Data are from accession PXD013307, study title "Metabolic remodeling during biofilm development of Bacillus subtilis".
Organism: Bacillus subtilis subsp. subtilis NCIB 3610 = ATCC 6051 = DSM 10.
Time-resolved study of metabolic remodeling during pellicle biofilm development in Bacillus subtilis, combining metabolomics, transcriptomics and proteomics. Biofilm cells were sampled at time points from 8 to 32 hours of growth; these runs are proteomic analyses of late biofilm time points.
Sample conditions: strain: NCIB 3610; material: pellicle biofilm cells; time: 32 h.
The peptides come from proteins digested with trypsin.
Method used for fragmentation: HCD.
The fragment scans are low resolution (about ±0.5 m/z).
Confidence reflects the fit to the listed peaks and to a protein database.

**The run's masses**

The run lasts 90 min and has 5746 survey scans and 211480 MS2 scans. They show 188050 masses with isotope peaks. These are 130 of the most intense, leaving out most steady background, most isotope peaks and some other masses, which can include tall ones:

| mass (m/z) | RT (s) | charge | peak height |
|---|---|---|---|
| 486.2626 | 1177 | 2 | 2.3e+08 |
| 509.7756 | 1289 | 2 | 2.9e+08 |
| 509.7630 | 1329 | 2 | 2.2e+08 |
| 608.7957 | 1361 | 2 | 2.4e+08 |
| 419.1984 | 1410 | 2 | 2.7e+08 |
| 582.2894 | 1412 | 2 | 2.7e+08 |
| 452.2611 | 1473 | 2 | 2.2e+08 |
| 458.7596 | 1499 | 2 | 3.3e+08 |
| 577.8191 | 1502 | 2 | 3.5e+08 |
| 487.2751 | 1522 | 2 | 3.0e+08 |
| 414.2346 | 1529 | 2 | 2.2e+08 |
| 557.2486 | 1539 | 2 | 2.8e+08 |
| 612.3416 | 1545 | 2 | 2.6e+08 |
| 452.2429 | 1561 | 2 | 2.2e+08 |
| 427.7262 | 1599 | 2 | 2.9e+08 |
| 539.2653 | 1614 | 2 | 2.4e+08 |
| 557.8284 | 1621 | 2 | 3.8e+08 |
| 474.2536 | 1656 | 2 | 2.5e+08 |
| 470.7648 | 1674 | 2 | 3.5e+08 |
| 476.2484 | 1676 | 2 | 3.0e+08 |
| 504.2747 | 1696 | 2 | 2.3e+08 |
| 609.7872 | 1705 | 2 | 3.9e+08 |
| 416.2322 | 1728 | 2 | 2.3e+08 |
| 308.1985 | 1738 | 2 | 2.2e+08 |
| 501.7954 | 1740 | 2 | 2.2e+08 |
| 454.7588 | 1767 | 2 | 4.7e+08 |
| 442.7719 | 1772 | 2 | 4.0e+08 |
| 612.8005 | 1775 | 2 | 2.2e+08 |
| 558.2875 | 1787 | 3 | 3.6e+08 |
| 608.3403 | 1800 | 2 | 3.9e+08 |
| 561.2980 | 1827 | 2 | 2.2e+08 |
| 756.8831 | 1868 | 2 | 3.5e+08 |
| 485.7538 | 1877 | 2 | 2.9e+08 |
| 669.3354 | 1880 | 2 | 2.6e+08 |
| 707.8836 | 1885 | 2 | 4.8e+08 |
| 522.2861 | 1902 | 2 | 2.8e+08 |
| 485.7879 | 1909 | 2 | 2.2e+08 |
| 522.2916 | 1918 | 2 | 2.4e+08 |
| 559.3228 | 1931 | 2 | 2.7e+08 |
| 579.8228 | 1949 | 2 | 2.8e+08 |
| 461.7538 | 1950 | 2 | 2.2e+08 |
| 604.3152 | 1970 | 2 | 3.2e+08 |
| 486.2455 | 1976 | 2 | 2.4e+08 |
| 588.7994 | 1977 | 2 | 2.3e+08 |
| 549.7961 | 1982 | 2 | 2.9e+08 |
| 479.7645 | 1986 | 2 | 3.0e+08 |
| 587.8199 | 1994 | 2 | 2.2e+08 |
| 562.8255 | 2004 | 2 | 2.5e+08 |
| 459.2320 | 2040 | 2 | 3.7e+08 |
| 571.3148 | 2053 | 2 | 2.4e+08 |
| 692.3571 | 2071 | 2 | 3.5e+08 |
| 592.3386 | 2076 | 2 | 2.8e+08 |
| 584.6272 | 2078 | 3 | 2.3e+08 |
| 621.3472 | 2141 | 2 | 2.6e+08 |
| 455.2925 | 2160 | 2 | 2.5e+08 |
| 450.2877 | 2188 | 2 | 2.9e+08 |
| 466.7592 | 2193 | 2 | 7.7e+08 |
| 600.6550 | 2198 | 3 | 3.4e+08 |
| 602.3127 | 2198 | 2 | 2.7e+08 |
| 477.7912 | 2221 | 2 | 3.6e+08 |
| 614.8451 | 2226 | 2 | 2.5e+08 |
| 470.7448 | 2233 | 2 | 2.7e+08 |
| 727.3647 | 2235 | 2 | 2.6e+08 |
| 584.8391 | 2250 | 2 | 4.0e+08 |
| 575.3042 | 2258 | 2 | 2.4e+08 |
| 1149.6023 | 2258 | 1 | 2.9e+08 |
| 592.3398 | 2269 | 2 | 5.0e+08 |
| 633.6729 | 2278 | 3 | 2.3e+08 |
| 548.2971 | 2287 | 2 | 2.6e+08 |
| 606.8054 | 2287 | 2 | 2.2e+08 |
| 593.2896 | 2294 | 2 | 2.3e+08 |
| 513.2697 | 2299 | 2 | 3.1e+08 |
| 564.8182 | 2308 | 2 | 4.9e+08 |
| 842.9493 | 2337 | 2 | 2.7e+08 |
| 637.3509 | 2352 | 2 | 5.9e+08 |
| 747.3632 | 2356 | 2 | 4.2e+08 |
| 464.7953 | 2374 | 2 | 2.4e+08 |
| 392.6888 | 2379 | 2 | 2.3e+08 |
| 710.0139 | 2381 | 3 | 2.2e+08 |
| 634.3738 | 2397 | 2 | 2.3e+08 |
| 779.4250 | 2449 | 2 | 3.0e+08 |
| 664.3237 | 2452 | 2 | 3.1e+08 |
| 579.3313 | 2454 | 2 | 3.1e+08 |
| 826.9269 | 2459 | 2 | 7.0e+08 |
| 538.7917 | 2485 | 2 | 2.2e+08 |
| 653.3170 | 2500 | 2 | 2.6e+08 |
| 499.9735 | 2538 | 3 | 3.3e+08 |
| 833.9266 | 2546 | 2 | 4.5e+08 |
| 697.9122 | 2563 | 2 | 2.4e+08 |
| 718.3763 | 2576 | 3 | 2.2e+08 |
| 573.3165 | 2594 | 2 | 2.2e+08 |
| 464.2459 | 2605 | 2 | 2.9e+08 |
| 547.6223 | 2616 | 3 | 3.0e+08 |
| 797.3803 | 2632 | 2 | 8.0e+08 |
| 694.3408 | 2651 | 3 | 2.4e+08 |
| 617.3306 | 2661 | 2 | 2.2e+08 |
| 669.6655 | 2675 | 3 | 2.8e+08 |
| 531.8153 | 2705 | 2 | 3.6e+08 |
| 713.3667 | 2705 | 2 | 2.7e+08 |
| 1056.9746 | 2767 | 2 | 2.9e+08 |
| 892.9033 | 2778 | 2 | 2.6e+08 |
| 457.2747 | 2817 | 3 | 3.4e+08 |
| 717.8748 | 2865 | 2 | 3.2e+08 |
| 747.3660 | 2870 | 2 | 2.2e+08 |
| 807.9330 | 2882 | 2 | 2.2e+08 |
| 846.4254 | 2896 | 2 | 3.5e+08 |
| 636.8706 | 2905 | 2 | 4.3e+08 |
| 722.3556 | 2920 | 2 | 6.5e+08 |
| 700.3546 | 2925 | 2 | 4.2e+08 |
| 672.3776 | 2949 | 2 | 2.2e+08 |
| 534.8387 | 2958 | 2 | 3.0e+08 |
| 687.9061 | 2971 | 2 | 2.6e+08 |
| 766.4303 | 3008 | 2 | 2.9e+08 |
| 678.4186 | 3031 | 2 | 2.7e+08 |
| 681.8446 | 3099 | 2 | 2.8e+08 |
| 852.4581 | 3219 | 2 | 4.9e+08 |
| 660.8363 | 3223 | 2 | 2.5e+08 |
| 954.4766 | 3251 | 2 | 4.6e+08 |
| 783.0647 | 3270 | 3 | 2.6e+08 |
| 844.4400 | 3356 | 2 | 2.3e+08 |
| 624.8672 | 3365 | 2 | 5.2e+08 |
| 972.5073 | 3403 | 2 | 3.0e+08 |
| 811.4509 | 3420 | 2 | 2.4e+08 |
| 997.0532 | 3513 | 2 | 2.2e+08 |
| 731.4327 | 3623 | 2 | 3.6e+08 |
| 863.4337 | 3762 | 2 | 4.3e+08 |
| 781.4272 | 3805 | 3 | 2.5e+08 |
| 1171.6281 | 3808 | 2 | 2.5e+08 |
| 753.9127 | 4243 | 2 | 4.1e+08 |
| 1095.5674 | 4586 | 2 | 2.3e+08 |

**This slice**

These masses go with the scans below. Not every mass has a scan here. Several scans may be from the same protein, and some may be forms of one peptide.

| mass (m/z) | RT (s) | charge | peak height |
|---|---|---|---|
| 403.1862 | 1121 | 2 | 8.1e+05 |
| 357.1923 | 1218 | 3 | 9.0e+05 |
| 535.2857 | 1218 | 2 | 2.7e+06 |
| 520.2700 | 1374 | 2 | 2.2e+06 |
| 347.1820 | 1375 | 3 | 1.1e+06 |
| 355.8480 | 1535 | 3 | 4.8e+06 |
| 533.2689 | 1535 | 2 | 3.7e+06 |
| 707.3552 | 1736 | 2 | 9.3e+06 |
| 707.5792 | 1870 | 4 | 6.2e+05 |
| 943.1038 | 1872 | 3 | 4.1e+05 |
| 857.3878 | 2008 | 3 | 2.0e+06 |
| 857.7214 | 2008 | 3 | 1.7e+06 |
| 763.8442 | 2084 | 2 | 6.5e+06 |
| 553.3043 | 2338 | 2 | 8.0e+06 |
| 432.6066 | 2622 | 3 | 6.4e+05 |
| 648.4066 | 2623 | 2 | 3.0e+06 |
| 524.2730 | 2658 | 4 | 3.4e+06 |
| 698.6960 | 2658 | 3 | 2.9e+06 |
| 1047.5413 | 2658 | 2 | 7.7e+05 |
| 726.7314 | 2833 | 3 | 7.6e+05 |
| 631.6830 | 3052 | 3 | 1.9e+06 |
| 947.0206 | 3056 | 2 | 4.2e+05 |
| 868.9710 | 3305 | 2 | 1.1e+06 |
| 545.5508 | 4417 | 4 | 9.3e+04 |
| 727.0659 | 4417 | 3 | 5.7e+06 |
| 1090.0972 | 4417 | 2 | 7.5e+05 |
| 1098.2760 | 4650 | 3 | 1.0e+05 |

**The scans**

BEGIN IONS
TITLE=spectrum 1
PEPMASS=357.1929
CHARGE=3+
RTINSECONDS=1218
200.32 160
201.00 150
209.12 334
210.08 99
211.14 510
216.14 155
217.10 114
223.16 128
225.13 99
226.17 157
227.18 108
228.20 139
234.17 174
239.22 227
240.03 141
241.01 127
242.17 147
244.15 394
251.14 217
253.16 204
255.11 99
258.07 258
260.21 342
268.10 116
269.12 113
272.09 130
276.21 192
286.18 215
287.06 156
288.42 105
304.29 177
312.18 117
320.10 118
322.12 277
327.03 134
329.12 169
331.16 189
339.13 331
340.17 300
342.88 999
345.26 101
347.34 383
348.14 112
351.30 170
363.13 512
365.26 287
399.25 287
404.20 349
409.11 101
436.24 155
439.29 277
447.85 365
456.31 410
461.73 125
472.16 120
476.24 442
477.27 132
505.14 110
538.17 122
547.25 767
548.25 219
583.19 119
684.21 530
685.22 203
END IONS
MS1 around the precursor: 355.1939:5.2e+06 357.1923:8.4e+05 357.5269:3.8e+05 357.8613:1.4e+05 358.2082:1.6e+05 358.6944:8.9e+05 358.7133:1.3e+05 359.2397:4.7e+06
Call: GTNLHALSEK
Assignment confidence: almost certain
Source protein: Putative oligopeptide transport ATP-binding protein YkfD (ykfD, C0SP98)
Assignments: [(276.21, "y2"), (363.13, "y3"), (476.24, "y4"), (547.25, "y5"), (684.21, "y6"), (342.88, "y6 2+"), (399.25, "y7 2+"), (456.31, "y8 2+"), (255.11, "b3-H2O"), (477.27, "y4 isotope"), (548.25, "y5 isotope"), (685.22, "y6 isotope")]

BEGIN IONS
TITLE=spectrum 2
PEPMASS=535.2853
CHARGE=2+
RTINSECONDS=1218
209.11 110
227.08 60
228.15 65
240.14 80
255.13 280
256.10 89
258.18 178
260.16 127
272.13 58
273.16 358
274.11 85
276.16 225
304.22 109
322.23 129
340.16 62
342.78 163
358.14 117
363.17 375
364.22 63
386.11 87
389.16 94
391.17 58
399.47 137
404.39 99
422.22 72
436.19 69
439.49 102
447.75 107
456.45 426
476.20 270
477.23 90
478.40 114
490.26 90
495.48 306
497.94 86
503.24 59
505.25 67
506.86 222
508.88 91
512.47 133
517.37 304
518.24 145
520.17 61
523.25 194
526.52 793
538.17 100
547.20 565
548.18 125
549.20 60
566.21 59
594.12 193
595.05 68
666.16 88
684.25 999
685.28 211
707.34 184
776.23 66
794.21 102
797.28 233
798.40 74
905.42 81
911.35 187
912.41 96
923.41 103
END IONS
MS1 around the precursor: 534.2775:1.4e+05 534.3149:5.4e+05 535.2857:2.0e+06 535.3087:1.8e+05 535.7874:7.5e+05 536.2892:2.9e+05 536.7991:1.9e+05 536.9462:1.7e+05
Same neutral mass as scan 1, in a different charge state and at about the same time. Recurring here: scan 1's y2, y3, y4, y5, y6, y6 2+ and y8 2+.
Call: GTNLHALSEK
Assignment confidence: almost certain
Source protein: Putative oligopeptide transport ATP-binding protein YkfD (ykfD, C0SP98)
Assignments: [(276.16, "y2"), (363.17, "y3"), (476.20, "y4"), (547.20, "y5"), (684.25, "y6"), (342.78, "y6 2+"), (797.28, "y7"), (911.35, "y8"), (456.45, "y8 2+"), (506.86, "y9 2+"), (273.16, "b3"), (386.11, "b4"), (523.25, "b5"), (594.12, "b6"), (707.34, "b7"), (794.21, "b8"), (923.41, "b9"), (255.13, "b3-H2O"), (505.25, "b5-H2O"), (776.23, "b8-H2O"), (905.42, "b9-H2O"), (358.14, "a4"), (566.21, "a6"), (526.52, "precursor-H2O 2+"), (364.22, "y3 isotope"), (477.23, "y4 isotope"), (548.18, "y5 isotope"), (595.05, "b6 isotope"), (685.28, "y6 isotope"), (798.40, "y7 isotope"), (912.41, "y8 isotope")]

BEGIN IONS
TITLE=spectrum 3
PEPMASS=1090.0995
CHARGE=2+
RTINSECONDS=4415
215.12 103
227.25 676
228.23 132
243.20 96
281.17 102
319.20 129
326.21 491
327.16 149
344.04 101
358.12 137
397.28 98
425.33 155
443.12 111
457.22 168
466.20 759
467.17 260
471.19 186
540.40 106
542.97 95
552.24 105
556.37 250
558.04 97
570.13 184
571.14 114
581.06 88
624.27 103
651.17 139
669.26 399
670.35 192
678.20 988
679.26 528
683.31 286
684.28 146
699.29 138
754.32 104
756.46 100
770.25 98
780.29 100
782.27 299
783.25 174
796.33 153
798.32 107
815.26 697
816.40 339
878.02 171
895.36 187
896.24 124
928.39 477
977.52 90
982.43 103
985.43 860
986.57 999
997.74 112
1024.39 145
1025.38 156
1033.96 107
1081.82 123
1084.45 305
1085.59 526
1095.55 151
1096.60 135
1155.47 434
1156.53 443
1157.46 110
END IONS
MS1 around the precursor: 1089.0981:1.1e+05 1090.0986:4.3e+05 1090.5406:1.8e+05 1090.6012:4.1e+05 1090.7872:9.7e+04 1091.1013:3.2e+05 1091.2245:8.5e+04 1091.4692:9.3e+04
Call: LLVVDELLEAVGLHPDFGSR
Assignment confidence: highly likely
Source protein: Putative oligopeptide transport ATP-binding protein YkfD (ykfD, C0SP98)
Assignments: [(319.20, "y3"), (466.20, "y4"), (581.06, "y5"), (678.20, "y6"), (815.26, "y7"), (928.39, "y8"), (985.43, "y9"), (1084.45, "y10"), (542.97, "y10 2+"), (1155.47, "y11"), (699.29, "y13 2+"), (878.02, "y16 2+"), (227.25, "b2"), (326.21, "b3"), (425.33, "b4"), (669.26, "b6"), (782.27, "b7"), (895.36, "b8"), (1024.39, "b9"), (1095.55, "b10"), (397.28, "a4"), (754.32, "a7"), (467.17, "y4 isotope"), (670.35, "b6 isotope"), (679.26, "y6 isotope"), (783.25, "b7 isotope"), (816.40, "y7 isotope"), (896.24, "b8 isotope")]

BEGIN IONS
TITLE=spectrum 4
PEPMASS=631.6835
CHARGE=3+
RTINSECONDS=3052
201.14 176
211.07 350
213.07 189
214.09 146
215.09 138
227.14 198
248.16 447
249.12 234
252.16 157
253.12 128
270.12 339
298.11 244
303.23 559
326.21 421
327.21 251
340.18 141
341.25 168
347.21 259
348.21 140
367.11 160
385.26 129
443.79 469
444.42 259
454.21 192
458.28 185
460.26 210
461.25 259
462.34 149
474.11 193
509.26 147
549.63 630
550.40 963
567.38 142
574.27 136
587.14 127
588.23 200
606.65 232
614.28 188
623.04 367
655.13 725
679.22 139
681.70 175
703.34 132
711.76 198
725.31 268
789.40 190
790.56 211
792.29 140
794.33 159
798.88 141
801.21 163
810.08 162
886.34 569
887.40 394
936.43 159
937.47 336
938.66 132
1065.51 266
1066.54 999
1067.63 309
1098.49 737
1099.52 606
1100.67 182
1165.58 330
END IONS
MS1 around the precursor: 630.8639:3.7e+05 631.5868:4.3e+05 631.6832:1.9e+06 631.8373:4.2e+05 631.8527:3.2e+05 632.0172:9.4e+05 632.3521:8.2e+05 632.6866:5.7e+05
Call: ALLSSIPIPDPELEDKR
Assignment confidence: almost certain
Source protein: Putative oligopeptide transport ATP-binding protein YkfD (ykfD, C0SP98)
Assignments: [(303.23, "y2"), (789.40, "y6"), (886.34, "y7"), (443.79, "y7 2+"), (1098.49, "y9"), (549.63, "y9 2+"), (606.65, "y10 2+"), (655.13, "y11 2+"), (711.76, "y12 2+"), (798.88, "y14 2+"), (298.11, "b3"), (385.26, "b4"), (454.21, "b5-H2O"), (567.38, "b6-H2O"), (270.12, "a3"), (367.11, "b4-H2O or y9 3+"), (887.40, "y7 isotope"), (1099.52, "y9 isotope")]

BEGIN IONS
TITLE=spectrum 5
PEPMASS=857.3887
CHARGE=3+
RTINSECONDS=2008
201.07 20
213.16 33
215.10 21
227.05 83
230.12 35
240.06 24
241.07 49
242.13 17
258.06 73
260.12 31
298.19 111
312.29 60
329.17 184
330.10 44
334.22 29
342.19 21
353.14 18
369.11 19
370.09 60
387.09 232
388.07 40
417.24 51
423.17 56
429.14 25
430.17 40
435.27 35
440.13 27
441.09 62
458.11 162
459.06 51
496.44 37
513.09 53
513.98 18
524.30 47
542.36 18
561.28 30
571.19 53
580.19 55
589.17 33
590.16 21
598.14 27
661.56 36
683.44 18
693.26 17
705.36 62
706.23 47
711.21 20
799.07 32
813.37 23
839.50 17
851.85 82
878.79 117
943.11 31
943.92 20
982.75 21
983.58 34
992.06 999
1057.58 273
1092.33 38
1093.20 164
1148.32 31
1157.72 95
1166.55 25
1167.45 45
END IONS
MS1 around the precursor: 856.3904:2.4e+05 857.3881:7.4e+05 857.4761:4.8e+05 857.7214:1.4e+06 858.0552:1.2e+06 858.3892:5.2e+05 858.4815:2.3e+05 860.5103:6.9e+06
Call: C[Carbamidomethyl]PEAMPEC[Carbamidomethyl]GESRPQLQEIEPGR
Assignment confidence: almost certain
Source protein: Putative oligopeptide transport ATP-binding protein YkfD (ykfD, C0SP98)
Assignments: [(329.17, "y3"), (1166.55, "y10"), (705.36, "y12 2+"), (878.79, "y15 2+"), (943.11, "y16 2+"), (258.06, "b2"), (387.09, "b3"), (589.17, "b5"), (215.10, "y2-NH3"), (240.06, "b2-H2O"), (430.17, "a4"), (458.11, "b4 or y4"), (388.07, "b3 isotope")]

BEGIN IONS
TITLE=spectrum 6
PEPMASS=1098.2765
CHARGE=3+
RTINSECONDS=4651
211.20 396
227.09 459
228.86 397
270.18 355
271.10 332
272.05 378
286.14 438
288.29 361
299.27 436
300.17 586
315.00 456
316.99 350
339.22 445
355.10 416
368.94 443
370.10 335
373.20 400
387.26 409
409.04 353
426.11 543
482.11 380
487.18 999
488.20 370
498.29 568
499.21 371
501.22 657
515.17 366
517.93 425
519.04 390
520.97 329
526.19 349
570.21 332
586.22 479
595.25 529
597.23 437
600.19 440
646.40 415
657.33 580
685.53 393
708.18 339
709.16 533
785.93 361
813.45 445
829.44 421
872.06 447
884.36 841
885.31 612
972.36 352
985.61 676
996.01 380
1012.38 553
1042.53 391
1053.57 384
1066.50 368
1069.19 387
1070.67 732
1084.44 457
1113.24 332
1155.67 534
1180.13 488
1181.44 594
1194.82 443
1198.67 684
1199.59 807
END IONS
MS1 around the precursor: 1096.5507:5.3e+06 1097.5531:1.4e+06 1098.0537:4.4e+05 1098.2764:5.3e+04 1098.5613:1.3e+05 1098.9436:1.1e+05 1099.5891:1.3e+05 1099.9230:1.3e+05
Call: ALSLNPEFIVADEPISALDVSVQAQVVNLLK
Assignment confidence: highly likely
Source protein: Putative oligopeptide transport ATP-binding protein YkfD (ykfD, C0SP98)
Assignments: [(373.20, "y3"), (487.18, "y4"), (586.22, "y5"), (685.53, "y6"), (813.45, "y7"), (1012.38, "y9"), (1198.67, "y11"), (272.05, "b3"), (1084.44, "b10"), (884.36, "y8 or b17 2+"), (488.20, "y4 isotope")]

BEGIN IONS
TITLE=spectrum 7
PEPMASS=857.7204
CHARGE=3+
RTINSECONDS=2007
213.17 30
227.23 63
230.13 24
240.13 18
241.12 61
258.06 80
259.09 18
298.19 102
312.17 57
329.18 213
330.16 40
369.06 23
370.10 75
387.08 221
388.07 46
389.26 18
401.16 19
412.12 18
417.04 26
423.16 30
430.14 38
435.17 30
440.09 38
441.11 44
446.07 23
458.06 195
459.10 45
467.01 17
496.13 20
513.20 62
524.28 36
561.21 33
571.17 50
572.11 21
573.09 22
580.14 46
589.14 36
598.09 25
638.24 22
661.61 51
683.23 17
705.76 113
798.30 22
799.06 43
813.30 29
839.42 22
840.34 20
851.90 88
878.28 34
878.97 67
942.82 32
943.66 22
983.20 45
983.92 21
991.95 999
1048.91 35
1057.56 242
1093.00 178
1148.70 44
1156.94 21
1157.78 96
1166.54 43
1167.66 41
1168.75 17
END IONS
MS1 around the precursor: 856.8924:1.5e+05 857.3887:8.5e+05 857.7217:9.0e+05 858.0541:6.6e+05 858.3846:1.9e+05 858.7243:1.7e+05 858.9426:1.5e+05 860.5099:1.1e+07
Relative to scan 5, the neutral mass is about 1.00 Da heavier. The peaks in common include that scan's b2, b3, b5, y3, y12 2+ and y15 2+.
Call: C[Carbamidomethyl]PEAMPEC[Carbamidomethyl]GESRPQLQ[Deamidated]EIEPGR
Assignment confidence: more likely than not
Lower-ranked matches: C[Carbamidomethyl]PEAMPEC[Carbamidomethyl]GESRPQ[Deamidated]LQEIEPGR, less likely
Source protein: Putative oligopeptide transport ATP-binding protein YkfD (ykfD, C0SP98), if the peptide is right
Assignments (top candidate): [(329.18, "y3"), (705.76, "y12 2+"), (878.97, "y15 2+"), (991.95, "y17 2+"), (1093.00, "y19 2+"), (1157.78, "y20 2+"), (258.06, "b2"), (387.08, "b3"), (458.06, "b4"), (589.14, "b5"), (369.06, "b3-H2O"), (430.14, "a4"), (1057.56, "y18 2+ or b18 2+"), (851.90, "precursor-H2O 3+"), (388.07, "b3 isotope"), (459.10, "b4 isotope")]

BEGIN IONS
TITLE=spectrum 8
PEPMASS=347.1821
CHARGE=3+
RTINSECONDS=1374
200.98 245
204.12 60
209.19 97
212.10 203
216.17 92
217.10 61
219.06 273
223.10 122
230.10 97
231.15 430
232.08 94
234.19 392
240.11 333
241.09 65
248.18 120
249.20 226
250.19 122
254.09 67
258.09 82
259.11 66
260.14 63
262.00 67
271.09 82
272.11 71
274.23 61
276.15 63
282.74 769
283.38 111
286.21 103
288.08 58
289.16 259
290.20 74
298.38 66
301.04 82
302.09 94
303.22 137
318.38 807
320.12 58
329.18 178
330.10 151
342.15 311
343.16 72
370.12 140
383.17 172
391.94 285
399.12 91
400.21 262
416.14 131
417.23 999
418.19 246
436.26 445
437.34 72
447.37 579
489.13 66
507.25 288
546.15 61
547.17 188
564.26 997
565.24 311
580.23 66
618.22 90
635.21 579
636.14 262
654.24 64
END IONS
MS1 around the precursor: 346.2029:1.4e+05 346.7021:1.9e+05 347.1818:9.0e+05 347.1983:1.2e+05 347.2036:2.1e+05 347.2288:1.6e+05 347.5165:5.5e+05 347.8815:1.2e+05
Call: EQFAFNRK
Assignment confidence: almost certain
Source protein: Putative oligopeptide transport ATP-binding protein YkfD (ykfD, C0SP98)
Assignments: [(303.22, "y2"), (417.23, "y3"), (564.26, "y4"), (282.74, "y4 2+"), (635.21, "y5"), (318.38, "y5 2+"), (391.94, "y6 2+"), (258.09, "b2"), (447.37, "b7 2+"), (400.21, "y3-NH3"), (418.19, "y3 isotope"), (565.24, "y4 isotope"), (636.14, "y5 isotope")]

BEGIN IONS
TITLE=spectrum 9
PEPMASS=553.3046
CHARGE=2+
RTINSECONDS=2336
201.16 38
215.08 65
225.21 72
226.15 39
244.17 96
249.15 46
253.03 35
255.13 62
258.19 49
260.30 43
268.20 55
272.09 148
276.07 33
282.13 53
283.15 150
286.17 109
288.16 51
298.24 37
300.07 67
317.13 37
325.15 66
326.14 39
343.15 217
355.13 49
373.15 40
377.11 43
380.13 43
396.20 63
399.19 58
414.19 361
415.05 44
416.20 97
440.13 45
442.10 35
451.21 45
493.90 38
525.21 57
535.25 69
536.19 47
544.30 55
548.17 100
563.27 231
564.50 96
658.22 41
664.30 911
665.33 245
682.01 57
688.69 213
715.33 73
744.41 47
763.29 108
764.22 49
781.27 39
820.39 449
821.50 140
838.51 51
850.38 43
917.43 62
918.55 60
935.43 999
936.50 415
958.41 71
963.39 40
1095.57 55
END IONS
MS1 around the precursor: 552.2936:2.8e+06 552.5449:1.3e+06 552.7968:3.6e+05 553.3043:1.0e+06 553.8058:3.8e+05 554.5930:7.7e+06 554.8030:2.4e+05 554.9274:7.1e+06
Call: AVDGVTFQIR
Assignment confidence: almost certain
Source protein: Putative oligopeptide transport ATP-binding protein YkfD (ykfD, C0SP98)
Assignments: [(288.16, "y2"), (416.20, "y3"), (563.27, "y4"), (664.30, "y5"), (763.29, "y6"), (820.39, "y7"), (935.43, "y8"), (286.17, "b3"), (343.15, "b4"), (442.10, "b5"), (399.19, "y3-NH3"), (917.43, "y8-H2O"), (268.20, "b3-H2O"), (325.15, "b4-H2O"), (525.21, "b6-H2O"), (258.19, "a3"), (414.19, "a5"), (544.30, "precursor-H2O 2+"), (665.33, "y5 isotope"), (764.22, "y6 isotope"), (821.50, "y7 isotope"), (936.50, "y8 isotope")]

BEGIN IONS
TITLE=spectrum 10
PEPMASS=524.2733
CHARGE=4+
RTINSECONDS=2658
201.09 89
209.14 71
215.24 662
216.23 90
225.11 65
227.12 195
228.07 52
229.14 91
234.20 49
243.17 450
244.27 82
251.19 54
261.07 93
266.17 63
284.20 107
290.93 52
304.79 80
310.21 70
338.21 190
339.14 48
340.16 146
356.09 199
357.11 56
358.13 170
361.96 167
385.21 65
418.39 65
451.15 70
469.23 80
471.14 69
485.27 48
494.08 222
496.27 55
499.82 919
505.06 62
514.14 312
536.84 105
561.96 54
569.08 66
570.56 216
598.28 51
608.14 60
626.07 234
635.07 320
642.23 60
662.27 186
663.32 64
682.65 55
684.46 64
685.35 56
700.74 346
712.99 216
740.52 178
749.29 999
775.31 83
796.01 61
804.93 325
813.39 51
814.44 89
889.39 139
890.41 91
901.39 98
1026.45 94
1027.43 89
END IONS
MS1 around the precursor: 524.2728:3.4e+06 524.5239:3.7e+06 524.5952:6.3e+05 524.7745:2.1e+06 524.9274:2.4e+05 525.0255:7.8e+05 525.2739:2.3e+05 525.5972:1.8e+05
Call: EIILEPMEIHNLYNTHK
Assignment confidence: almost certain
Source protein: Putative oligopeptide transport ATP-binding protein YkfD (ykfD, C0SP98)
Assignments: [(284.20, "y2"), (385.21, "y3"), (662.27, "y5"), (775.31, "y6"), (889.39, "y7"), (1026.45, "y8"), (514.14, "y8 2+"), (570.56, "y9 2+"), (635.07, "y10 2+"), (700.74, "y11 2+"), (749.29, "y12 2+"), (499.82, "y12 3+"), (813.39, "y13 2+"), (243.17, "b2"), (356.09, "b3"), (469.23, "b4"), (598.28, "b5"), (266.17, "y2-H2O"), (225.11, "b2-H2O"), (338.21, "b3-H2O"), (451.15, "b4-H2O"), (215.24, "a2"), (357.11, "b3 isotope"), (663.32, "y5 isotope"), (890.41, "y7 isotope")]

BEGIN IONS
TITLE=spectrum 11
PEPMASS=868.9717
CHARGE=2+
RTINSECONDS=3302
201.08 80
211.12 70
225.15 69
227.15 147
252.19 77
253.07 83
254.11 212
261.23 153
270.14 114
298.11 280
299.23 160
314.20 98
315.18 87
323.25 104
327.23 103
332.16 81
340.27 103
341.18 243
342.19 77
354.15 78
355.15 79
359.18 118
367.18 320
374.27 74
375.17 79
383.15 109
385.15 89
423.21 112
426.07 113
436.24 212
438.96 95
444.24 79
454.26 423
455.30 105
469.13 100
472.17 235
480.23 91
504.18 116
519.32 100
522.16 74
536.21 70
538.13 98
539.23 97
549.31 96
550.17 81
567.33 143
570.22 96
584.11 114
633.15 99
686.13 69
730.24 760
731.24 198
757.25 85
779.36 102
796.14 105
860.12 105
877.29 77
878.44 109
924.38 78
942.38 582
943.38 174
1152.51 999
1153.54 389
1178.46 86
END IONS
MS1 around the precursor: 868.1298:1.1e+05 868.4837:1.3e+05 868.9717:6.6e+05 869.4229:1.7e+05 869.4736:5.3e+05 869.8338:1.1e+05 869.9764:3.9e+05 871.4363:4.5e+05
Relative to scan 4, this peptide measures about 156.10 Da lighter. Shared peaks include that scan's b3 and b4. Moved by the same mass: that scan's y6 to 633.15 (y5 here), y7 to 730.24 (y6 here), y9 to 942.38 (y8 here).
Call: ALLSSIPIPDPELEDK
Assignment confidence: almost certain
Source protein: Putative oligopeptide transport ATP-binding protein YkfD (ykfD, C0SP98)
Assignments: [(504.18, "y4"), (633.15, "y5"), (730.24, "y6"), (942.38, "y8"), (1152.51, "y10"), (298.11, "b3"), (385.15, "b4"), (472.17, "b5"), (924.38, "y8-H2O"), (367.18, "b4-H2O"), (454.26, "b5-H2O"), (567.33, "b6-H2O"), (270.14, "a3"), (444.24, "a5"), (860.12, "precursor-H2O 2+"), (455.30, "b5-H2O isotope"), (731.24, "y6 isotope"), (943.38, "y8 isotope"), (1153.54, "y10 isotope")]

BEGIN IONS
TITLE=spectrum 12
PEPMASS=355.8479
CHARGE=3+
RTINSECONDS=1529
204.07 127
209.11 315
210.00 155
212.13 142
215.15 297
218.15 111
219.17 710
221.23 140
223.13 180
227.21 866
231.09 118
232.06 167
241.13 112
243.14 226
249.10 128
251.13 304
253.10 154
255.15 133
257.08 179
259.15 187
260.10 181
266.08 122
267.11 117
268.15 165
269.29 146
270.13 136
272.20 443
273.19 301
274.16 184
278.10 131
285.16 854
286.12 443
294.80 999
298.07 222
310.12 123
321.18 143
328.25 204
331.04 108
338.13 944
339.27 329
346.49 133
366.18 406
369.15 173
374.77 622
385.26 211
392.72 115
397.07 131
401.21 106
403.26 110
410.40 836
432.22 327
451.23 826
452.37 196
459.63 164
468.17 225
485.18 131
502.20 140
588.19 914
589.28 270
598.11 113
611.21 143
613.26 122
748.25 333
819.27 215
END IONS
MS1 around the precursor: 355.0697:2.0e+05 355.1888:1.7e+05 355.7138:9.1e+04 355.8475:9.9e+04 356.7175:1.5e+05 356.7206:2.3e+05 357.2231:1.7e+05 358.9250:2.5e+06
Call: FVAC[Carbamidomethyl]HLYR
Assignment confidence: almost certain
Source protein: Putative oligopeptide transport ATP-binding protein YkfD (ykfD, C0SP98)
Assignments: [(338.13, "y2"), (451.23, "y3"), (588.19, "y4"), (294.80, "y4 2+"), (748.25, "y5"), (374.77, "y5 2+"), (819.27, "y6"), (410.40, "y6 2+"), (459.63, "y7 2+"), (219.17, "a2"), (452.37, "y3 isotope"), (589.28, "y4 isotope")]

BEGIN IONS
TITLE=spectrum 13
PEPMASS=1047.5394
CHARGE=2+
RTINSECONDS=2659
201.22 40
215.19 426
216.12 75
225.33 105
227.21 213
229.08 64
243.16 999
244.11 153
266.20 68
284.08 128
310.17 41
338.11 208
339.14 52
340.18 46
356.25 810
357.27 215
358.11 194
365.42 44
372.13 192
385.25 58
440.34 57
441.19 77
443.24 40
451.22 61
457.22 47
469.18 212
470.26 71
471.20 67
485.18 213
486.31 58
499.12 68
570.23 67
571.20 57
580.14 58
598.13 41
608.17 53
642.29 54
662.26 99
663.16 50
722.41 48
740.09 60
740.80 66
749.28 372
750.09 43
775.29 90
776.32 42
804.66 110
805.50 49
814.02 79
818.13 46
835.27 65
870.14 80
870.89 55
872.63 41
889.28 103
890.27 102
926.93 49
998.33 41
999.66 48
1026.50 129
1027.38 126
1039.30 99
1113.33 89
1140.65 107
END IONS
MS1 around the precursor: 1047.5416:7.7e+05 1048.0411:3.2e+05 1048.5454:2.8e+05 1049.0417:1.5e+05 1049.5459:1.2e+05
The same neutral mass as scan 10, in a different charge state and at about the same time. Recurring here: scan 10's b5, y2, y3, y5, y6, y7, y8 and y12 2+.
Call: EIILEPMEIHNLYNTHK
Assignment confidence: almost certain
Source protein: Putative oligopeptide transport ATP-binding protein YkfD (ykfD, C0SP98)
Assignments: [(284.08, "y2"), (385.25, "y3"), (499.12, "y4"), (662.26, "y5"), (775.29, "y6"), (889.28, "y7"), (1026.50, "y8"), (749.28, "y12 2+"), (870.14, "y14 2+"), (243.16, "b2"), (356.25, "b3"), (469.18, "b4"), (598.13, "b5"), (266.20, "y2-H2O"), (338.11, "b3-H2O"), (451.22, "b4-H2O"), (580.14, "b5-H2O"), (215.19, "a2"), (441.19, "a4"), (1039.30, "precursor-NH3 2+"), (357.27, "b3 isotope"), (470.26, "b4 isotope"), (663.16, "y5 isotope"), (776.32, "y6 isotope")]

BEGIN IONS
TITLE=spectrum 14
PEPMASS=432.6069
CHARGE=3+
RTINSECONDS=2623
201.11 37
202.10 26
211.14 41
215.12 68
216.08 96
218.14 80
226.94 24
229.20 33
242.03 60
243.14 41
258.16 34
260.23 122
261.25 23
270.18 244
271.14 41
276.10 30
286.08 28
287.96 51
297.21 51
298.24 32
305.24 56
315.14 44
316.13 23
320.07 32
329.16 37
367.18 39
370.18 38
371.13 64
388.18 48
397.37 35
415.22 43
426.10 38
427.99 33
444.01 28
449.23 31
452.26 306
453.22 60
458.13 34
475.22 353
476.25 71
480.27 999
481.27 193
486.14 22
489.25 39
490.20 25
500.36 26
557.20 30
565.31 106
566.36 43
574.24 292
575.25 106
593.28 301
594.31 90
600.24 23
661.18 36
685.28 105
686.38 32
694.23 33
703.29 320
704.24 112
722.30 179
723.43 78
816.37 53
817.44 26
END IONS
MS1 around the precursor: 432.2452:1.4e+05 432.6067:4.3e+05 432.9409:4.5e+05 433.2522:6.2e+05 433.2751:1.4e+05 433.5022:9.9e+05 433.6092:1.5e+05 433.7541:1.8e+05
Call: RLPLLEVSQLK
Assignment confidence: almost certain
Source protein: Putative oligopeptide transport ATP-binding protein YkfD (ykfD, C0SP98)
Assignments: [(260.23, "y2"), (388.18, "y3"), (475.22, "y4"), (574.24, "y5"), (703.29, "y6"), (816.37, "y7"), (270.18, "b2"), (367.18, "b3"), (480.27, "b4"), (593.28, "b5"), (722.30, "b6"), (370.18, "y3-H2O"), (371.13, "y3-NH3"), (458.13, "y4-NH3"), (685.28, "y6-H2O"), (452.26, "a4"), (565.31, "a5"), (476.25, "y4 isotope"), (481.27, "b4 isotope"), (594.31, "b5 isotope"), (686.38, "y6-H2O isotope"), (704.24, "y6 isotope"), (723.43, "b6 isotope"), (817.44, "y7 isotope")]

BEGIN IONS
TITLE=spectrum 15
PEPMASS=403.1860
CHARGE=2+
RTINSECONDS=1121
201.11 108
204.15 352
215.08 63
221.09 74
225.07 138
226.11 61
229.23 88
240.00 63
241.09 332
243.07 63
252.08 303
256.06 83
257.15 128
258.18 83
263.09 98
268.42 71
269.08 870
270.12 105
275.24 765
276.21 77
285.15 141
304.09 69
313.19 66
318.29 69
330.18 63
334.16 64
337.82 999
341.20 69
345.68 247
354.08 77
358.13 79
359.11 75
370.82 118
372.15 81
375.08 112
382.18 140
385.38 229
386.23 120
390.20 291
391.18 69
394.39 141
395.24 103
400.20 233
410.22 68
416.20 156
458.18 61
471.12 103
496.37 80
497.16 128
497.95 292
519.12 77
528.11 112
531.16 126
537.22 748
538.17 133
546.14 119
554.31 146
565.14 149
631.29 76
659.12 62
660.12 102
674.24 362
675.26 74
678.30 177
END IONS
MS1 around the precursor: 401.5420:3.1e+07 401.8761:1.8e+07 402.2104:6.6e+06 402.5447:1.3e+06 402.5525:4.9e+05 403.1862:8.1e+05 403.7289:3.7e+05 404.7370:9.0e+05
Call: MHFDAGK
Assignment confidence: almost certain
Source protein: Putative oligopeptide transport ATP-binding protein YkfD (ykfD, C0SP98)
Assignments: [(204.15, "y2"), (275.24, "y3"), (390.20, "y4"), (537.22, "y5"), (674.24, "y6"), (337.82, "y6 2+"), (269.08, "b2"), (416.20, "b3"), (531.16, "b4"), (257.15, "y3-H2O"), (372.15, "y4-H2O"), (241.09, "a2"), (631.29, "a6"), (394.39, "precursor-H2O 2+"), (391.18, "y4 isotope"), (538.17, "y5 isotope"), (675.26, "y6 isotope")]

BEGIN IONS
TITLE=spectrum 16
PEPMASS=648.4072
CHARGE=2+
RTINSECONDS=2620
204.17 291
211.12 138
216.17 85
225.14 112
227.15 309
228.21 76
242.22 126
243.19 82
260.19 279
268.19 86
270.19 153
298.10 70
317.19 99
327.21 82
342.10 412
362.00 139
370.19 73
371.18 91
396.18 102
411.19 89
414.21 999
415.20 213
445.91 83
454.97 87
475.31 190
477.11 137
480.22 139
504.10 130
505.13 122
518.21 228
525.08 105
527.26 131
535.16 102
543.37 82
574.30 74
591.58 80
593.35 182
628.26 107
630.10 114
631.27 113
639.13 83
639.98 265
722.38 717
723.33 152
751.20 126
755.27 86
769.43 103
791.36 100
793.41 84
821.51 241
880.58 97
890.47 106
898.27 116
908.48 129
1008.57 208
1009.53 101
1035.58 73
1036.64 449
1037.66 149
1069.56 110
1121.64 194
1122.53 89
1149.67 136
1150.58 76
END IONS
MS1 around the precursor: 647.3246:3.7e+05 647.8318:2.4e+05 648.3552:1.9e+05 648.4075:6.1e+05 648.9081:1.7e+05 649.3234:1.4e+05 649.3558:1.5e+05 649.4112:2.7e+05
Same neutral mass as scan 14, at another charge and at about the same time. Shared peaks include that scan's b2, b4, b5, b6, y2, y4 and y5.
Call: RLPLLEVSQLK
Assignment confidence: almost certain
Source protein: Putative oligopeptide transport ATP-binding protein YkfD (ykfD, C0SP98)
Assignments: [(260.19, "y2"), (475.31, "y4"), (574.30, "y5"), (270.19, "b2"), (480.22, "b4"), (593.35, "b5"), (722.38, "b6"), (821.51, "b7"), (908.48, "b8"), (1036.64, "b9"), (1149.67, "b10"), (370.19, "y3-H2O"), (371.18, "y3-NH3"), (890.47, "b8-H2O"), (880.58, "a8"), (242.22, "a2 or y2-H2O"), (1008.57, "y9-H2O or a9"), (723.33, "b6 isotope"), (1037.66, "b9 isotope"), (1150.58, "b10 isotope")]

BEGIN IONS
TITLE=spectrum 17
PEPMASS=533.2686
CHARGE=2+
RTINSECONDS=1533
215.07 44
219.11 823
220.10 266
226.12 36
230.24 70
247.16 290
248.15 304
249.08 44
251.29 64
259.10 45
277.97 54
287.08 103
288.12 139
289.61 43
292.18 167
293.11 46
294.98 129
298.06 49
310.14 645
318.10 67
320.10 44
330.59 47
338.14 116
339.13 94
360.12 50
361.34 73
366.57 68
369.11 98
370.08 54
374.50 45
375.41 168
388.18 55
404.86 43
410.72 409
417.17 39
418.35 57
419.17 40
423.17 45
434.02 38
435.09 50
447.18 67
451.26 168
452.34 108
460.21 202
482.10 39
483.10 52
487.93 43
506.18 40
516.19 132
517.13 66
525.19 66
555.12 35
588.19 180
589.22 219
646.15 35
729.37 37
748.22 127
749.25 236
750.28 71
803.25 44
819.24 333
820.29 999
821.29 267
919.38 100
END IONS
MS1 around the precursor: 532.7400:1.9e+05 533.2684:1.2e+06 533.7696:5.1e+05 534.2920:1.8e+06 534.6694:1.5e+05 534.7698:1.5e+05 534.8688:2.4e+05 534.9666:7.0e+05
The same neutral mass as scan 12, at another charge and at about the same time. The peaks in common include that scan's y2, y3, y4, y4 2+, y5 and y6.
Call: FVAC[Carbamidomethyl]HLYR
Assignment confidence: almost certain
Source protein: Putative oligopeptide transport ATP-binding protein YkfD (ykfD, C0SP98)
Assignments: [(338.14, "y2"), (451.26, "y3"), (588.19, "y4"), (294.98, "y4 2+"), (748.22, "y5"), (819.24, "y6"), (247.16, "b2"), (318.10, "b3"), (320.10, "y2-H2O"), (219.11, "a2"), (460.21, "b4-H2O or y7 2+")]

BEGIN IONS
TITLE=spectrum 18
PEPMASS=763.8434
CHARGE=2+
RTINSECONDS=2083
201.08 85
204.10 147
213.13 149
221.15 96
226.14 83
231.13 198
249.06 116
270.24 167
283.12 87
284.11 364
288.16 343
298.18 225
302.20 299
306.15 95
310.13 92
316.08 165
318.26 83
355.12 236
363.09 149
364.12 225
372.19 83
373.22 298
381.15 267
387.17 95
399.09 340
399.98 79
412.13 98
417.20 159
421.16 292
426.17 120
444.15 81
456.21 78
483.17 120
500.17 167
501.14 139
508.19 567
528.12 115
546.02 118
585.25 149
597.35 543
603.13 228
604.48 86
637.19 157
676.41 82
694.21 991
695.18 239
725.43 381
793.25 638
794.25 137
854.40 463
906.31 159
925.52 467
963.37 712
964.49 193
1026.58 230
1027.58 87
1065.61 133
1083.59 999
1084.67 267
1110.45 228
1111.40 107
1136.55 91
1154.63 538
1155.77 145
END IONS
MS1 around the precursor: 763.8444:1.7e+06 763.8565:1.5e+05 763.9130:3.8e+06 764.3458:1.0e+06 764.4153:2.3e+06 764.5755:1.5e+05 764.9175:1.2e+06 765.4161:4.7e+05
Call: EGETFGLVGESGC[Carbamidomethyl]GK
Assignment confidence: almost certain
Source protein: Putative oligopeptide transport ATP-binding protein YkfD (ykfD, C0SP98)
Assignments: [(204.10, "y2"), (364.12, "y3"), (421.16, "y4"), (508.19, "y5"), (637.19, "y6"), (694.21, "y7"), (793.25, "y8"), (906.31, "y9"), (963.37, "y10"), (1110.45, "y11"), (316.08, "b3"), (417.20, "b4"), (399.09, "b4-H2O"), (603.13, "b6-H2O"), (288.16, "a3"), (399.98, "b4-H2O isotope"), (695.18, "y7 isotope"), (794.25, "y8 isotope"), (964.49, "y10 isotope"), (1111.40, "y11 isotope")]

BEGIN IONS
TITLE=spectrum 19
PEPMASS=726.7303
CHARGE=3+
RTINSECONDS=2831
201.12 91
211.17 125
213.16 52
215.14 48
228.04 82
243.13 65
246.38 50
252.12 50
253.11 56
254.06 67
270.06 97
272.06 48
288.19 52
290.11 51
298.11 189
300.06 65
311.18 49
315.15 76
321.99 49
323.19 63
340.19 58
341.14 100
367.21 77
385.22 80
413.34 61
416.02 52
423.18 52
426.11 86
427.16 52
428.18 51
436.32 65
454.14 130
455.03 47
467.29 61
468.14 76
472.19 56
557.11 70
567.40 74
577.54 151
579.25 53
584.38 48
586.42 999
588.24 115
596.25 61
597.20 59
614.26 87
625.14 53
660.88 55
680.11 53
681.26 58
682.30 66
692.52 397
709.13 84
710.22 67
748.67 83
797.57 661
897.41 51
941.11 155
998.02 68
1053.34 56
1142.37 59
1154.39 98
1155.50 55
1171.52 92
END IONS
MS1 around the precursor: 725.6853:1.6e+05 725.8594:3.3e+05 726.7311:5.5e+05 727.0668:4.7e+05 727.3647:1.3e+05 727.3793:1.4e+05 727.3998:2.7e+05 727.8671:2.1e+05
Compared with scan 4, this peptide measures about 285.14 Da heavier. Recurring here: that scan's b3 and b4. Moved by the same mass, divided by the ion's charge: that scan's y2 to 588.24 (y4 here), y7 to 1171.52 (y9 here), y7 2+ to 586.42 (y9 2+ here), y9 2+ to 692.52 (y11 2+ here), y11 2+ to 797.57 (y13 2+ here).
Call: ALLSSIPIPDPELEDKRER
Assignment confidence: almost certain
Source protein: Putative oligopeptide transport ATP-binding protein YkfD (ykfD, C0SP98)
Assignments: [(588.24, "y4"), (1171.52, "y9"), (586.42, "y9 2+"), (692.52, "y11 2+"), (748.67, "y12 2+"), (797.57, "y13 2+"), (897.41, "y15 2+"), (941.11, "y16 2+"), (298.11, "b3"), (385.22, "b4"), (472.19, "b5"), (682.30, "b7"), (367.21, "b4-H2O"), (454.14, "b5-H2O"), (270.06, "a3"), (577.54, "y9-H2O 2+ or y9-NH3 2+"), (455.03, "b5-H2O isotope")]

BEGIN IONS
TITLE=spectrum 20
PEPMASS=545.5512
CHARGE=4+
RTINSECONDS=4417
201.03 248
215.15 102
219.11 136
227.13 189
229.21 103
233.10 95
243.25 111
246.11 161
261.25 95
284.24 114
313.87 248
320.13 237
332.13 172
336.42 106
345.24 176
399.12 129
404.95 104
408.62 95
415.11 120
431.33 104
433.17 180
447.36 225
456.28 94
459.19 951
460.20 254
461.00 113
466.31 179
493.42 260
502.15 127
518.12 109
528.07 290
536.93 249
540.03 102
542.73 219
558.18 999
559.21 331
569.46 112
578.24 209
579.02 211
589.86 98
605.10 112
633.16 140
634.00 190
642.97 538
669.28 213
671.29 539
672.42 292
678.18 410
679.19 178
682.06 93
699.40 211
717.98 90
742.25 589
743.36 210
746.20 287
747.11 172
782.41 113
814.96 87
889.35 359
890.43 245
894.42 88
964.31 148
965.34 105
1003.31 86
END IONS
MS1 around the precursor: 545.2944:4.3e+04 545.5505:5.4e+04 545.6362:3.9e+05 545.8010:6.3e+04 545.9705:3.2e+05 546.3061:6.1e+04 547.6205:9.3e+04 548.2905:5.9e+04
The same neutral mass as scan 3, at another charge and at about the same time. Recurring here: that scan's b2, b6, b7, y4, y6, y10 2+ and y13 2+.
Call: LLVVDELLEAVGLHPDFGSR
Assignment confidence: almost certain
Source protein: Putative oligopeptide transport ATP-binding protein YkfD (ykfD, C0SP98)
Assignments: [(466.31, "y4"), (678.18, "y6"), (493.42, "y9 2+"), (542.73, "y10 2+"), (578.24, "y11 2+"), (642.97, "y12 2+"), (699.40, "y13 2+"), (227.13, "b2"), (669.28, "b6"), (782.41, "b7"), (1003.31, "b19 2+"), (679.19, "y6 isotope")]

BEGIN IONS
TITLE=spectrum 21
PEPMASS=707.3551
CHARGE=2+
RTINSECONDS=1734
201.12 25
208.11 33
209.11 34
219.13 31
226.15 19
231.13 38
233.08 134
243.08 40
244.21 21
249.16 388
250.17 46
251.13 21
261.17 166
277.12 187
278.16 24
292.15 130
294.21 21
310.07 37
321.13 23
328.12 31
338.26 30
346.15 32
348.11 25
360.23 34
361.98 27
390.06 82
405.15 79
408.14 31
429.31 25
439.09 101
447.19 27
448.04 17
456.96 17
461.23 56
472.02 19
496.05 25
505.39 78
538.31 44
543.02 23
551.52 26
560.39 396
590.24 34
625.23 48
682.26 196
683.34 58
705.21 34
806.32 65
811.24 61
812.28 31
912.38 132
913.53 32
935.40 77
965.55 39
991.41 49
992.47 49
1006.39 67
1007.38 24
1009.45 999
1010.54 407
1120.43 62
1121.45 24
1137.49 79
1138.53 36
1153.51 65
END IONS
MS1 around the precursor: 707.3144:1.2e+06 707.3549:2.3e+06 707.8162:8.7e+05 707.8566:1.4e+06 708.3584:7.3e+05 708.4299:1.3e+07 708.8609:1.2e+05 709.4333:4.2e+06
Call: LYQPTEGSVTYR
Assignment confidence: almost certain
Source protein: Putative oligopeptide transport ATP-binding protein YkfD (ykfD, C0SP98)
Assignments: [(338.26, "y2"), (439.09, "y3"), (538.31, "y4"), (625.23, "y5"), (682.26, "y6"), (811.24, "y7"), (912.38, "y8"), (1009.45, "y9"), (1137.49, "y10"), (277.12, "b2"), (405.15, "b3"), (321.13, "y2-NH3"), (991.41, "y9-H2O"), (1120.43, "y10-NH3"), (560.39, "y10-H2O 2+"), (249.16, "a2"), (683.34, "y6 isotope"), (812.28, "y7 isotope"), (913.53, "y8 isotope"), (1010.54, "y9 isotope"), (1121.45, "y10-NH3 isotope"), (1138.53, "y10 isotope")]

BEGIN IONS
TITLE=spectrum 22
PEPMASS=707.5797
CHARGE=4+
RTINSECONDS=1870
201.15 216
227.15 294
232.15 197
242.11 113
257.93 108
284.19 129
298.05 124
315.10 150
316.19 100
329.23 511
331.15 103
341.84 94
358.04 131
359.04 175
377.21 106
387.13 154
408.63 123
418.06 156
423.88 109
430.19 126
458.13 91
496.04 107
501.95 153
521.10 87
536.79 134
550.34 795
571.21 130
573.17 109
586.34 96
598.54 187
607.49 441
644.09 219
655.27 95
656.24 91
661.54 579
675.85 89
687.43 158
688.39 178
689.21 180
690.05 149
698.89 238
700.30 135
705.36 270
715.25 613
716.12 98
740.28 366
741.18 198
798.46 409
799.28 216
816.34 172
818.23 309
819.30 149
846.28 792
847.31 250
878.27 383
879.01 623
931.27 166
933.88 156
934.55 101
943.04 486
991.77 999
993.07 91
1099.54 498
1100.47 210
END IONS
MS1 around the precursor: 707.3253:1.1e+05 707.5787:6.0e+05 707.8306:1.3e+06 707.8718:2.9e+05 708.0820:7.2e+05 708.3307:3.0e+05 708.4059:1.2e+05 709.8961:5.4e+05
Against scan 5, this peptide measures about 257.15 Da heavier. The peaks in common include scan 5's y3, y12 2+ and y16 2+. Moved by the same mass: that scan's b3 to 644.09 (b5 here), b5 to 846.28 (b7 here).
Call: TRC[Carbamidomethyl]PEAMPEC[Carbamidomethyl]GESRPQLQEIEPGR
Assignment confidence: almost certain
Source protein: Putative oligopeptide transport ATP-binding protein YkfD (ykfD, C0SP98)
Assignments: [(232.15, "y2"), (329.23, "y3"), (458.13, "y4"), (571.21, "y5"), (700.30, "y6"), (705.36, "y12 2+"), (798.46, "y14 2+"), (878.27, "y15 2+"), (943.04, "y16 2+"), (991.77, "y17 2+"), (661.54, "y17 3+"), (418.06, "b3"), (644.09, "b5"), (715.25, "b6"), (846.28, "b7"), (423.88, "b7 2+"), (536.79, "b9 2+"), (257.93, "b2 or b4 2+"), (716.12, "b6 isotope"), (847.31, "b7 isotope")]

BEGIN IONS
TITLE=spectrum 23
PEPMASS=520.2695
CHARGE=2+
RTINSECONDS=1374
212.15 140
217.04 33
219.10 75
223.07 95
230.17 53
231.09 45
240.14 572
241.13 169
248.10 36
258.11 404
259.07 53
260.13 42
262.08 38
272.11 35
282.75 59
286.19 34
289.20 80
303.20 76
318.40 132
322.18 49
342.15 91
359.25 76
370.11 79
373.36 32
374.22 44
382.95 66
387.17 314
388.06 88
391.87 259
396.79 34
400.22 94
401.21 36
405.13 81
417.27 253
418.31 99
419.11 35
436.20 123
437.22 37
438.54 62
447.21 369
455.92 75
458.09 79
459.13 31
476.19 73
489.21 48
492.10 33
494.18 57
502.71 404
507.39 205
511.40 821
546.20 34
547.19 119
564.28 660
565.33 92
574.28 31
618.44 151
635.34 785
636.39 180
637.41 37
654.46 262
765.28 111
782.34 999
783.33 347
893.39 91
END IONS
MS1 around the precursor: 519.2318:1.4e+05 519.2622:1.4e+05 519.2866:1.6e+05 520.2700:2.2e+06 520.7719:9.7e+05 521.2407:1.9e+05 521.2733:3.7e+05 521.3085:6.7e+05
The same neutral mass as scan 8, in a different charge state and at about the same time. Shared peaks include that scan's b7 2+, y2, y3, y4, y4 2+, y5, y5 2+ and y6 2+.
Call: EQFAFNRK
Assignment confidence: almost certain
Source protein: Putative oligopeptide transport ATP-binding protein YkfD (ykfD, C0SP98)
Assignments: [(303.20, "y2"), (417.27, "y3"), (564.28, "y4"), (282.75, "y4 2+"), (635.34, "y5"), (318.40, "y5 2+"), (782.34, "y6"), (391.87, "y6 2+"), (258.11, "b2"), (405.13, "b3"), (476.19, "b4"), (893.39, "b7"), (447.21, "b7 2+"), (286.19, "y2-NH3"), (400.22, "y3-NH3"), (547.19, "y4-NH3"), (240.14, "b2-H2O"), (387.17, "b3-H2O"), (458.09, "b4-H2O"), (230.17, "a2"), (511.40, "precursor-H2O 2+"), (401.21, "y3-NH3 isotope"), (418.31, "y3 isotope"), (565.33, "y4 isotope"), (636.39, "y5 isotope"), (783.33, "y6 isotope")]

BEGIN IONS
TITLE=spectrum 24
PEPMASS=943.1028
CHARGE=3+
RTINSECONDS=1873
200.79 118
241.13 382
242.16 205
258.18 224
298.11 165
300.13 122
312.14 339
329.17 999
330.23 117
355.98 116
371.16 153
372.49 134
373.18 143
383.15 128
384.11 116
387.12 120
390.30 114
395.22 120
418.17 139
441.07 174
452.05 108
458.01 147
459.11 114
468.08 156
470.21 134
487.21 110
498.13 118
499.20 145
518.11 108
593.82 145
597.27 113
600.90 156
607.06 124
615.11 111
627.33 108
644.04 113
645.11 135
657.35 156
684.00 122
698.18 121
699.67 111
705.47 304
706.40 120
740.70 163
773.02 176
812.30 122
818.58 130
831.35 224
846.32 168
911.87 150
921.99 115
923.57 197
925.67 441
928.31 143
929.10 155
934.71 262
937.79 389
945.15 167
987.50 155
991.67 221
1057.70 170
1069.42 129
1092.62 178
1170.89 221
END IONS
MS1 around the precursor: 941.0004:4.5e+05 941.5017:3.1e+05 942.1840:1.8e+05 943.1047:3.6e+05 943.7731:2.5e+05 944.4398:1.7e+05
The same neutral mass as scan 22, at another charge and at about the same time. Recurring here: that scan's b3, b7, y3 and y12 2+.
Call: TRC[Carbamidomethyl]PEAMPEC[Carbamidomethyl]GESRPQLQEIEPGR
Assignment confidence: highly likely
Source protein: Putative oligopeptide transport ATP-binding protein YkfD (ykfD, C0SP98)
Assignments: [(329.17, "y3"), (1069.42, "y9"), (705.47, "y12 2+"), (1092.62, "y19 2+"), (258.18, "b2"), (418.17, "b3"), (846.32, "b7"), (831.35, "b14 2+"), (312.14, "y3-NH3"), (923.57, "y8-H2O"), (241.13, "b2-NH3"), (498.13, "b4-NH3"), (627.33, "b5-NH3"), (698.18, "b6-NH3"), (991.67, "y17 2+ or b17-H2O 2+")]

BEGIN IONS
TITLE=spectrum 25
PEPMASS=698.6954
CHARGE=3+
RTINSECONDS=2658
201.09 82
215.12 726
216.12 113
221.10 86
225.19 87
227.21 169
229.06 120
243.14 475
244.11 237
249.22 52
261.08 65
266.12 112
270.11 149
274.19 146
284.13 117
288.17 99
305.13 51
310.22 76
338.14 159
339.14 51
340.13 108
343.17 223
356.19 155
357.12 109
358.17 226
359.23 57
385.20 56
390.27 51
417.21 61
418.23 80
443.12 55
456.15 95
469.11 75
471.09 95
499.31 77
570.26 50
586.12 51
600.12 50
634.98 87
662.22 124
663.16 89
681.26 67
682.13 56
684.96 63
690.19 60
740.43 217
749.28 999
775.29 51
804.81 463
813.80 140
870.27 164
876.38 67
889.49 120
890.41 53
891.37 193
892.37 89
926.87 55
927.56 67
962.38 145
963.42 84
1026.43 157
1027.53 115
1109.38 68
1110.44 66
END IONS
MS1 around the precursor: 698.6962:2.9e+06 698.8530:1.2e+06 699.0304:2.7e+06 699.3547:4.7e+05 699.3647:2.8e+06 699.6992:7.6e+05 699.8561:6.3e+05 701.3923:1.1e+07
Same neutral mass as scan 13, in a different charge state and at about the same time. The peaks in common include that scan's y3, y4, y5, y6, y7, y8, y12 2+ and y14 2+.
Call: EIILEPMEIHNLYNTHK
Assignment confidence: almost certain
Source protein: Putative oligopeptide transport ATP-binding protein YkfD (ykfD, C0SP98)
Assignments: [(284.13, "y2"), (385.20, "y3"), (499.31, "y4"), (662.22, "y5"), (775.29, "y6"), (889.49, "y7"), (1026.43, "y8"), (634.98, "y10 2+"), (749.28, "y12 2+"), (813.80, "y13 2+"), (870.27, "y14 2+"), (243.14, "b2"), (356.19, "b3"), (266.12, "y2-H2O"), (225.19, "b2-H2O"), (338.14, "b3-H2O"), (215.12, "a2"), (804.81, "y13-H2O 2+ or y13-NH3 2+"), (890.41, "y7 isotope"), (1027.53, "y8 isotope")]

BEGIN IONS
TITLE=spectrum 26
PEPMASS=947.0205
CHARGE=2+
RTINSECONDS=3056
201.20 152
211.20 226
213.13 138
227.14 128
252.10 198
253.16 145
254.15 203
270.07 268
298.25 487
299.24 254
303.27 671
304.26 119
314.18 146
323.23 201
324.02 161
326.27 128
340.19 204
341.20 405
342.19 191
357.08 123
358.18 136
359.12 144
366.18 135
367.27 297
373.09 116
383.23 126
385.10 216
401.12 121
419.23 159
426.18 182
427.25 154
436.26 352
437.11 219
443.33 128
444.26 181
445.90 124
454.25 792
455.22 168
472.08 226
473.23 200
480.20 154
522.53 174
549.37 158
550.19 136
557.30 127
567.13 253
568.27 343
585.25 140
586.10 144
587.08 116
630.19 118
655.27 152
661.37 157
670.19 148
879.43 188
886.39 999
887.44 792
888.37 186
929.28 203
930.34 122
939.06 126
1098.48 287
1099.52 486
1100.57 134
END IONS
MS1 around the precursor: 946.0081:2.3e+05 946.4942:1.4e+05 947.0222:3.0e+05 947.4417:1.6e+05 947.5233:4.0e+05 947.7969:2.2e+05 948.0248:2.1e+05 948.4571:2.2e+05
Same neutral mass as scan 4, at another charge and at about the same time. The peaks in common include that scan's b3, b4, y2, y7 and y9.
Call: ALLSSIPIPDPELEDKR
Assignment confidence: highly likely
Source protein: Putative oligopeptide transport ATP-binding protein YkfD (ykfD, C0SP98)
Assignments: [(303.27, "y2"), (886.39, "y7"), (1098.48, "y9"), (298.25, "b3"), (385.10, "b4"), (472.08, "b5"), (585.25, "b6"), (401.12, "y3-NH3"), (367.27, "b4-H2O"), (454.25, "b5-H2O"), (270.07, "a3"), (444.26, "a5"), (557.30, "a6"), (455.22, "b5-H2O isotope")]

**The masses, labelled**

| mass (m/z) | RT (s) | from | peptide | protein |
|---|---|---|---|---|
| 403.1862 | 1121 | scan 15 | MHFDAGK | ykfD |
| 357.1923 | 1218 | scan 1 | GTNLHALSEK | ykfD |
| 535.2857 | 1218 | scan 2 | GTNLHALSEK | ykfD |
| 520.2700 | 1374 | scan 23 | EQFAFNRK | ykfD |
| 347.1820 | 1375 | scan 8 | EQFAFNRK | ykfD |
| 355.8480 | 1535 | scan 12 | FVAC[Carbamidomethyl]HLYR | ykfD |
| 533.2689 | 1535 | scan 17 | FVAC[Carbamidomethyl]HLYR | ykfD |
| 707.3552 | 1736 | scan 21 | LYQPTEGSVTYR | ykfD |
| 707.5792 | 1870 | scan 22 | TRC[Carbamidomethyl]PEAMPEC[Carbamidomethyl]GESRPQLQEIEPGR | ykfD |
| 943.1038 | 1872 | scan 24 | TRC[Carbamidomethyl]PEAMPEC[Carbamidomethyl]GESRPQLQEIEPGR | ykfD |
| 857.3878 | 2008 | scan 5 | C[Carbamidomethyl]PEAMPEC[Carbamidomethyl]GESRPQLQEIEPGR | ykfD |
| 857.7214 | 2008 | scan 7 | C[Carbamidomethyl]PEAMPEC[Carbamidomethyl]GESRPQLQ[Deamidated]EIEPGR (uncertain) | ykfD, if the peptide is right |
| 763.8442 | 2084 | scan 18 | EGETFGLVGESGC[Carbamidomethyl]GK | ykfD |
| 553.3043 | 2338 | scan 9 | AVDGVTFQIR | ykfD |
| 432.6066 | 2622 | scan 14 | RLPLLEVSQLK | ykfD |
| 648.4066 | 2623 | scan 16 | RLPLLEVSQLK | ykfD |
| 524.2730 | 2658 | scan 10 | EIILEPMEIHNLYNTHK | ykfD |
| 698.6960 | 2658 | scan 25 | EIILEPMEIHNLYNTHK | ykfD |
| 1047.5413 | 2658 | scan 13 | EIILEPMEIHNLYNTHK | ykfD |
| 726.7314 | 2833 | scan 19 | ALLSSIPIPDPELEDKRER | ykfD |
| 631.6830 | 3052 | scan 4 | ALLSSIPIPDPELEDKR | ykfD |
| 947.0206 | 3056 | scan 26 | ALLSSIPIPDPELEDKR | ykfD |
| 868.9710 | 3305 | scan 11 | ALLSSIPIPDPELEDK | ykfD |
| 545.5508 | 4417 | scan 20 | LLVVDELLEAVGLHPDFGSR | ykfD |
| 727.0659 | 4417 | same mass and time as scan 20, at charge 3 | LLVVDELLEAVGLHPDFGSR | ykfD |
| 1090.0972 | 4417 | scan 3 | LLVVDELLEAVGLHPDFGSR | ykfD |
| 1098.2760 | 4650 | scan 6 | ALSLNPEFIVADEPISALDVSVQAQVVNLLK | ykfD |

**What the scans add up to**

- Scans 1, 2, 3, 4, 5, 6, 8, 9, 10, 11, 12, 13, 14, 15, 16, 17, 18, 19, 20, 21, 22, 23, 24, 25 and 26: 16 peptides of Putative oligopeptide transport ATP-binding protein YkfD (ykfD, C0SP98). These scans cover residues 3-20, 26-50, 60-89, 109-125, 128-147, 165-195, 250-268 and 289-320 of its 329 residues. Scan 7 may belong here too.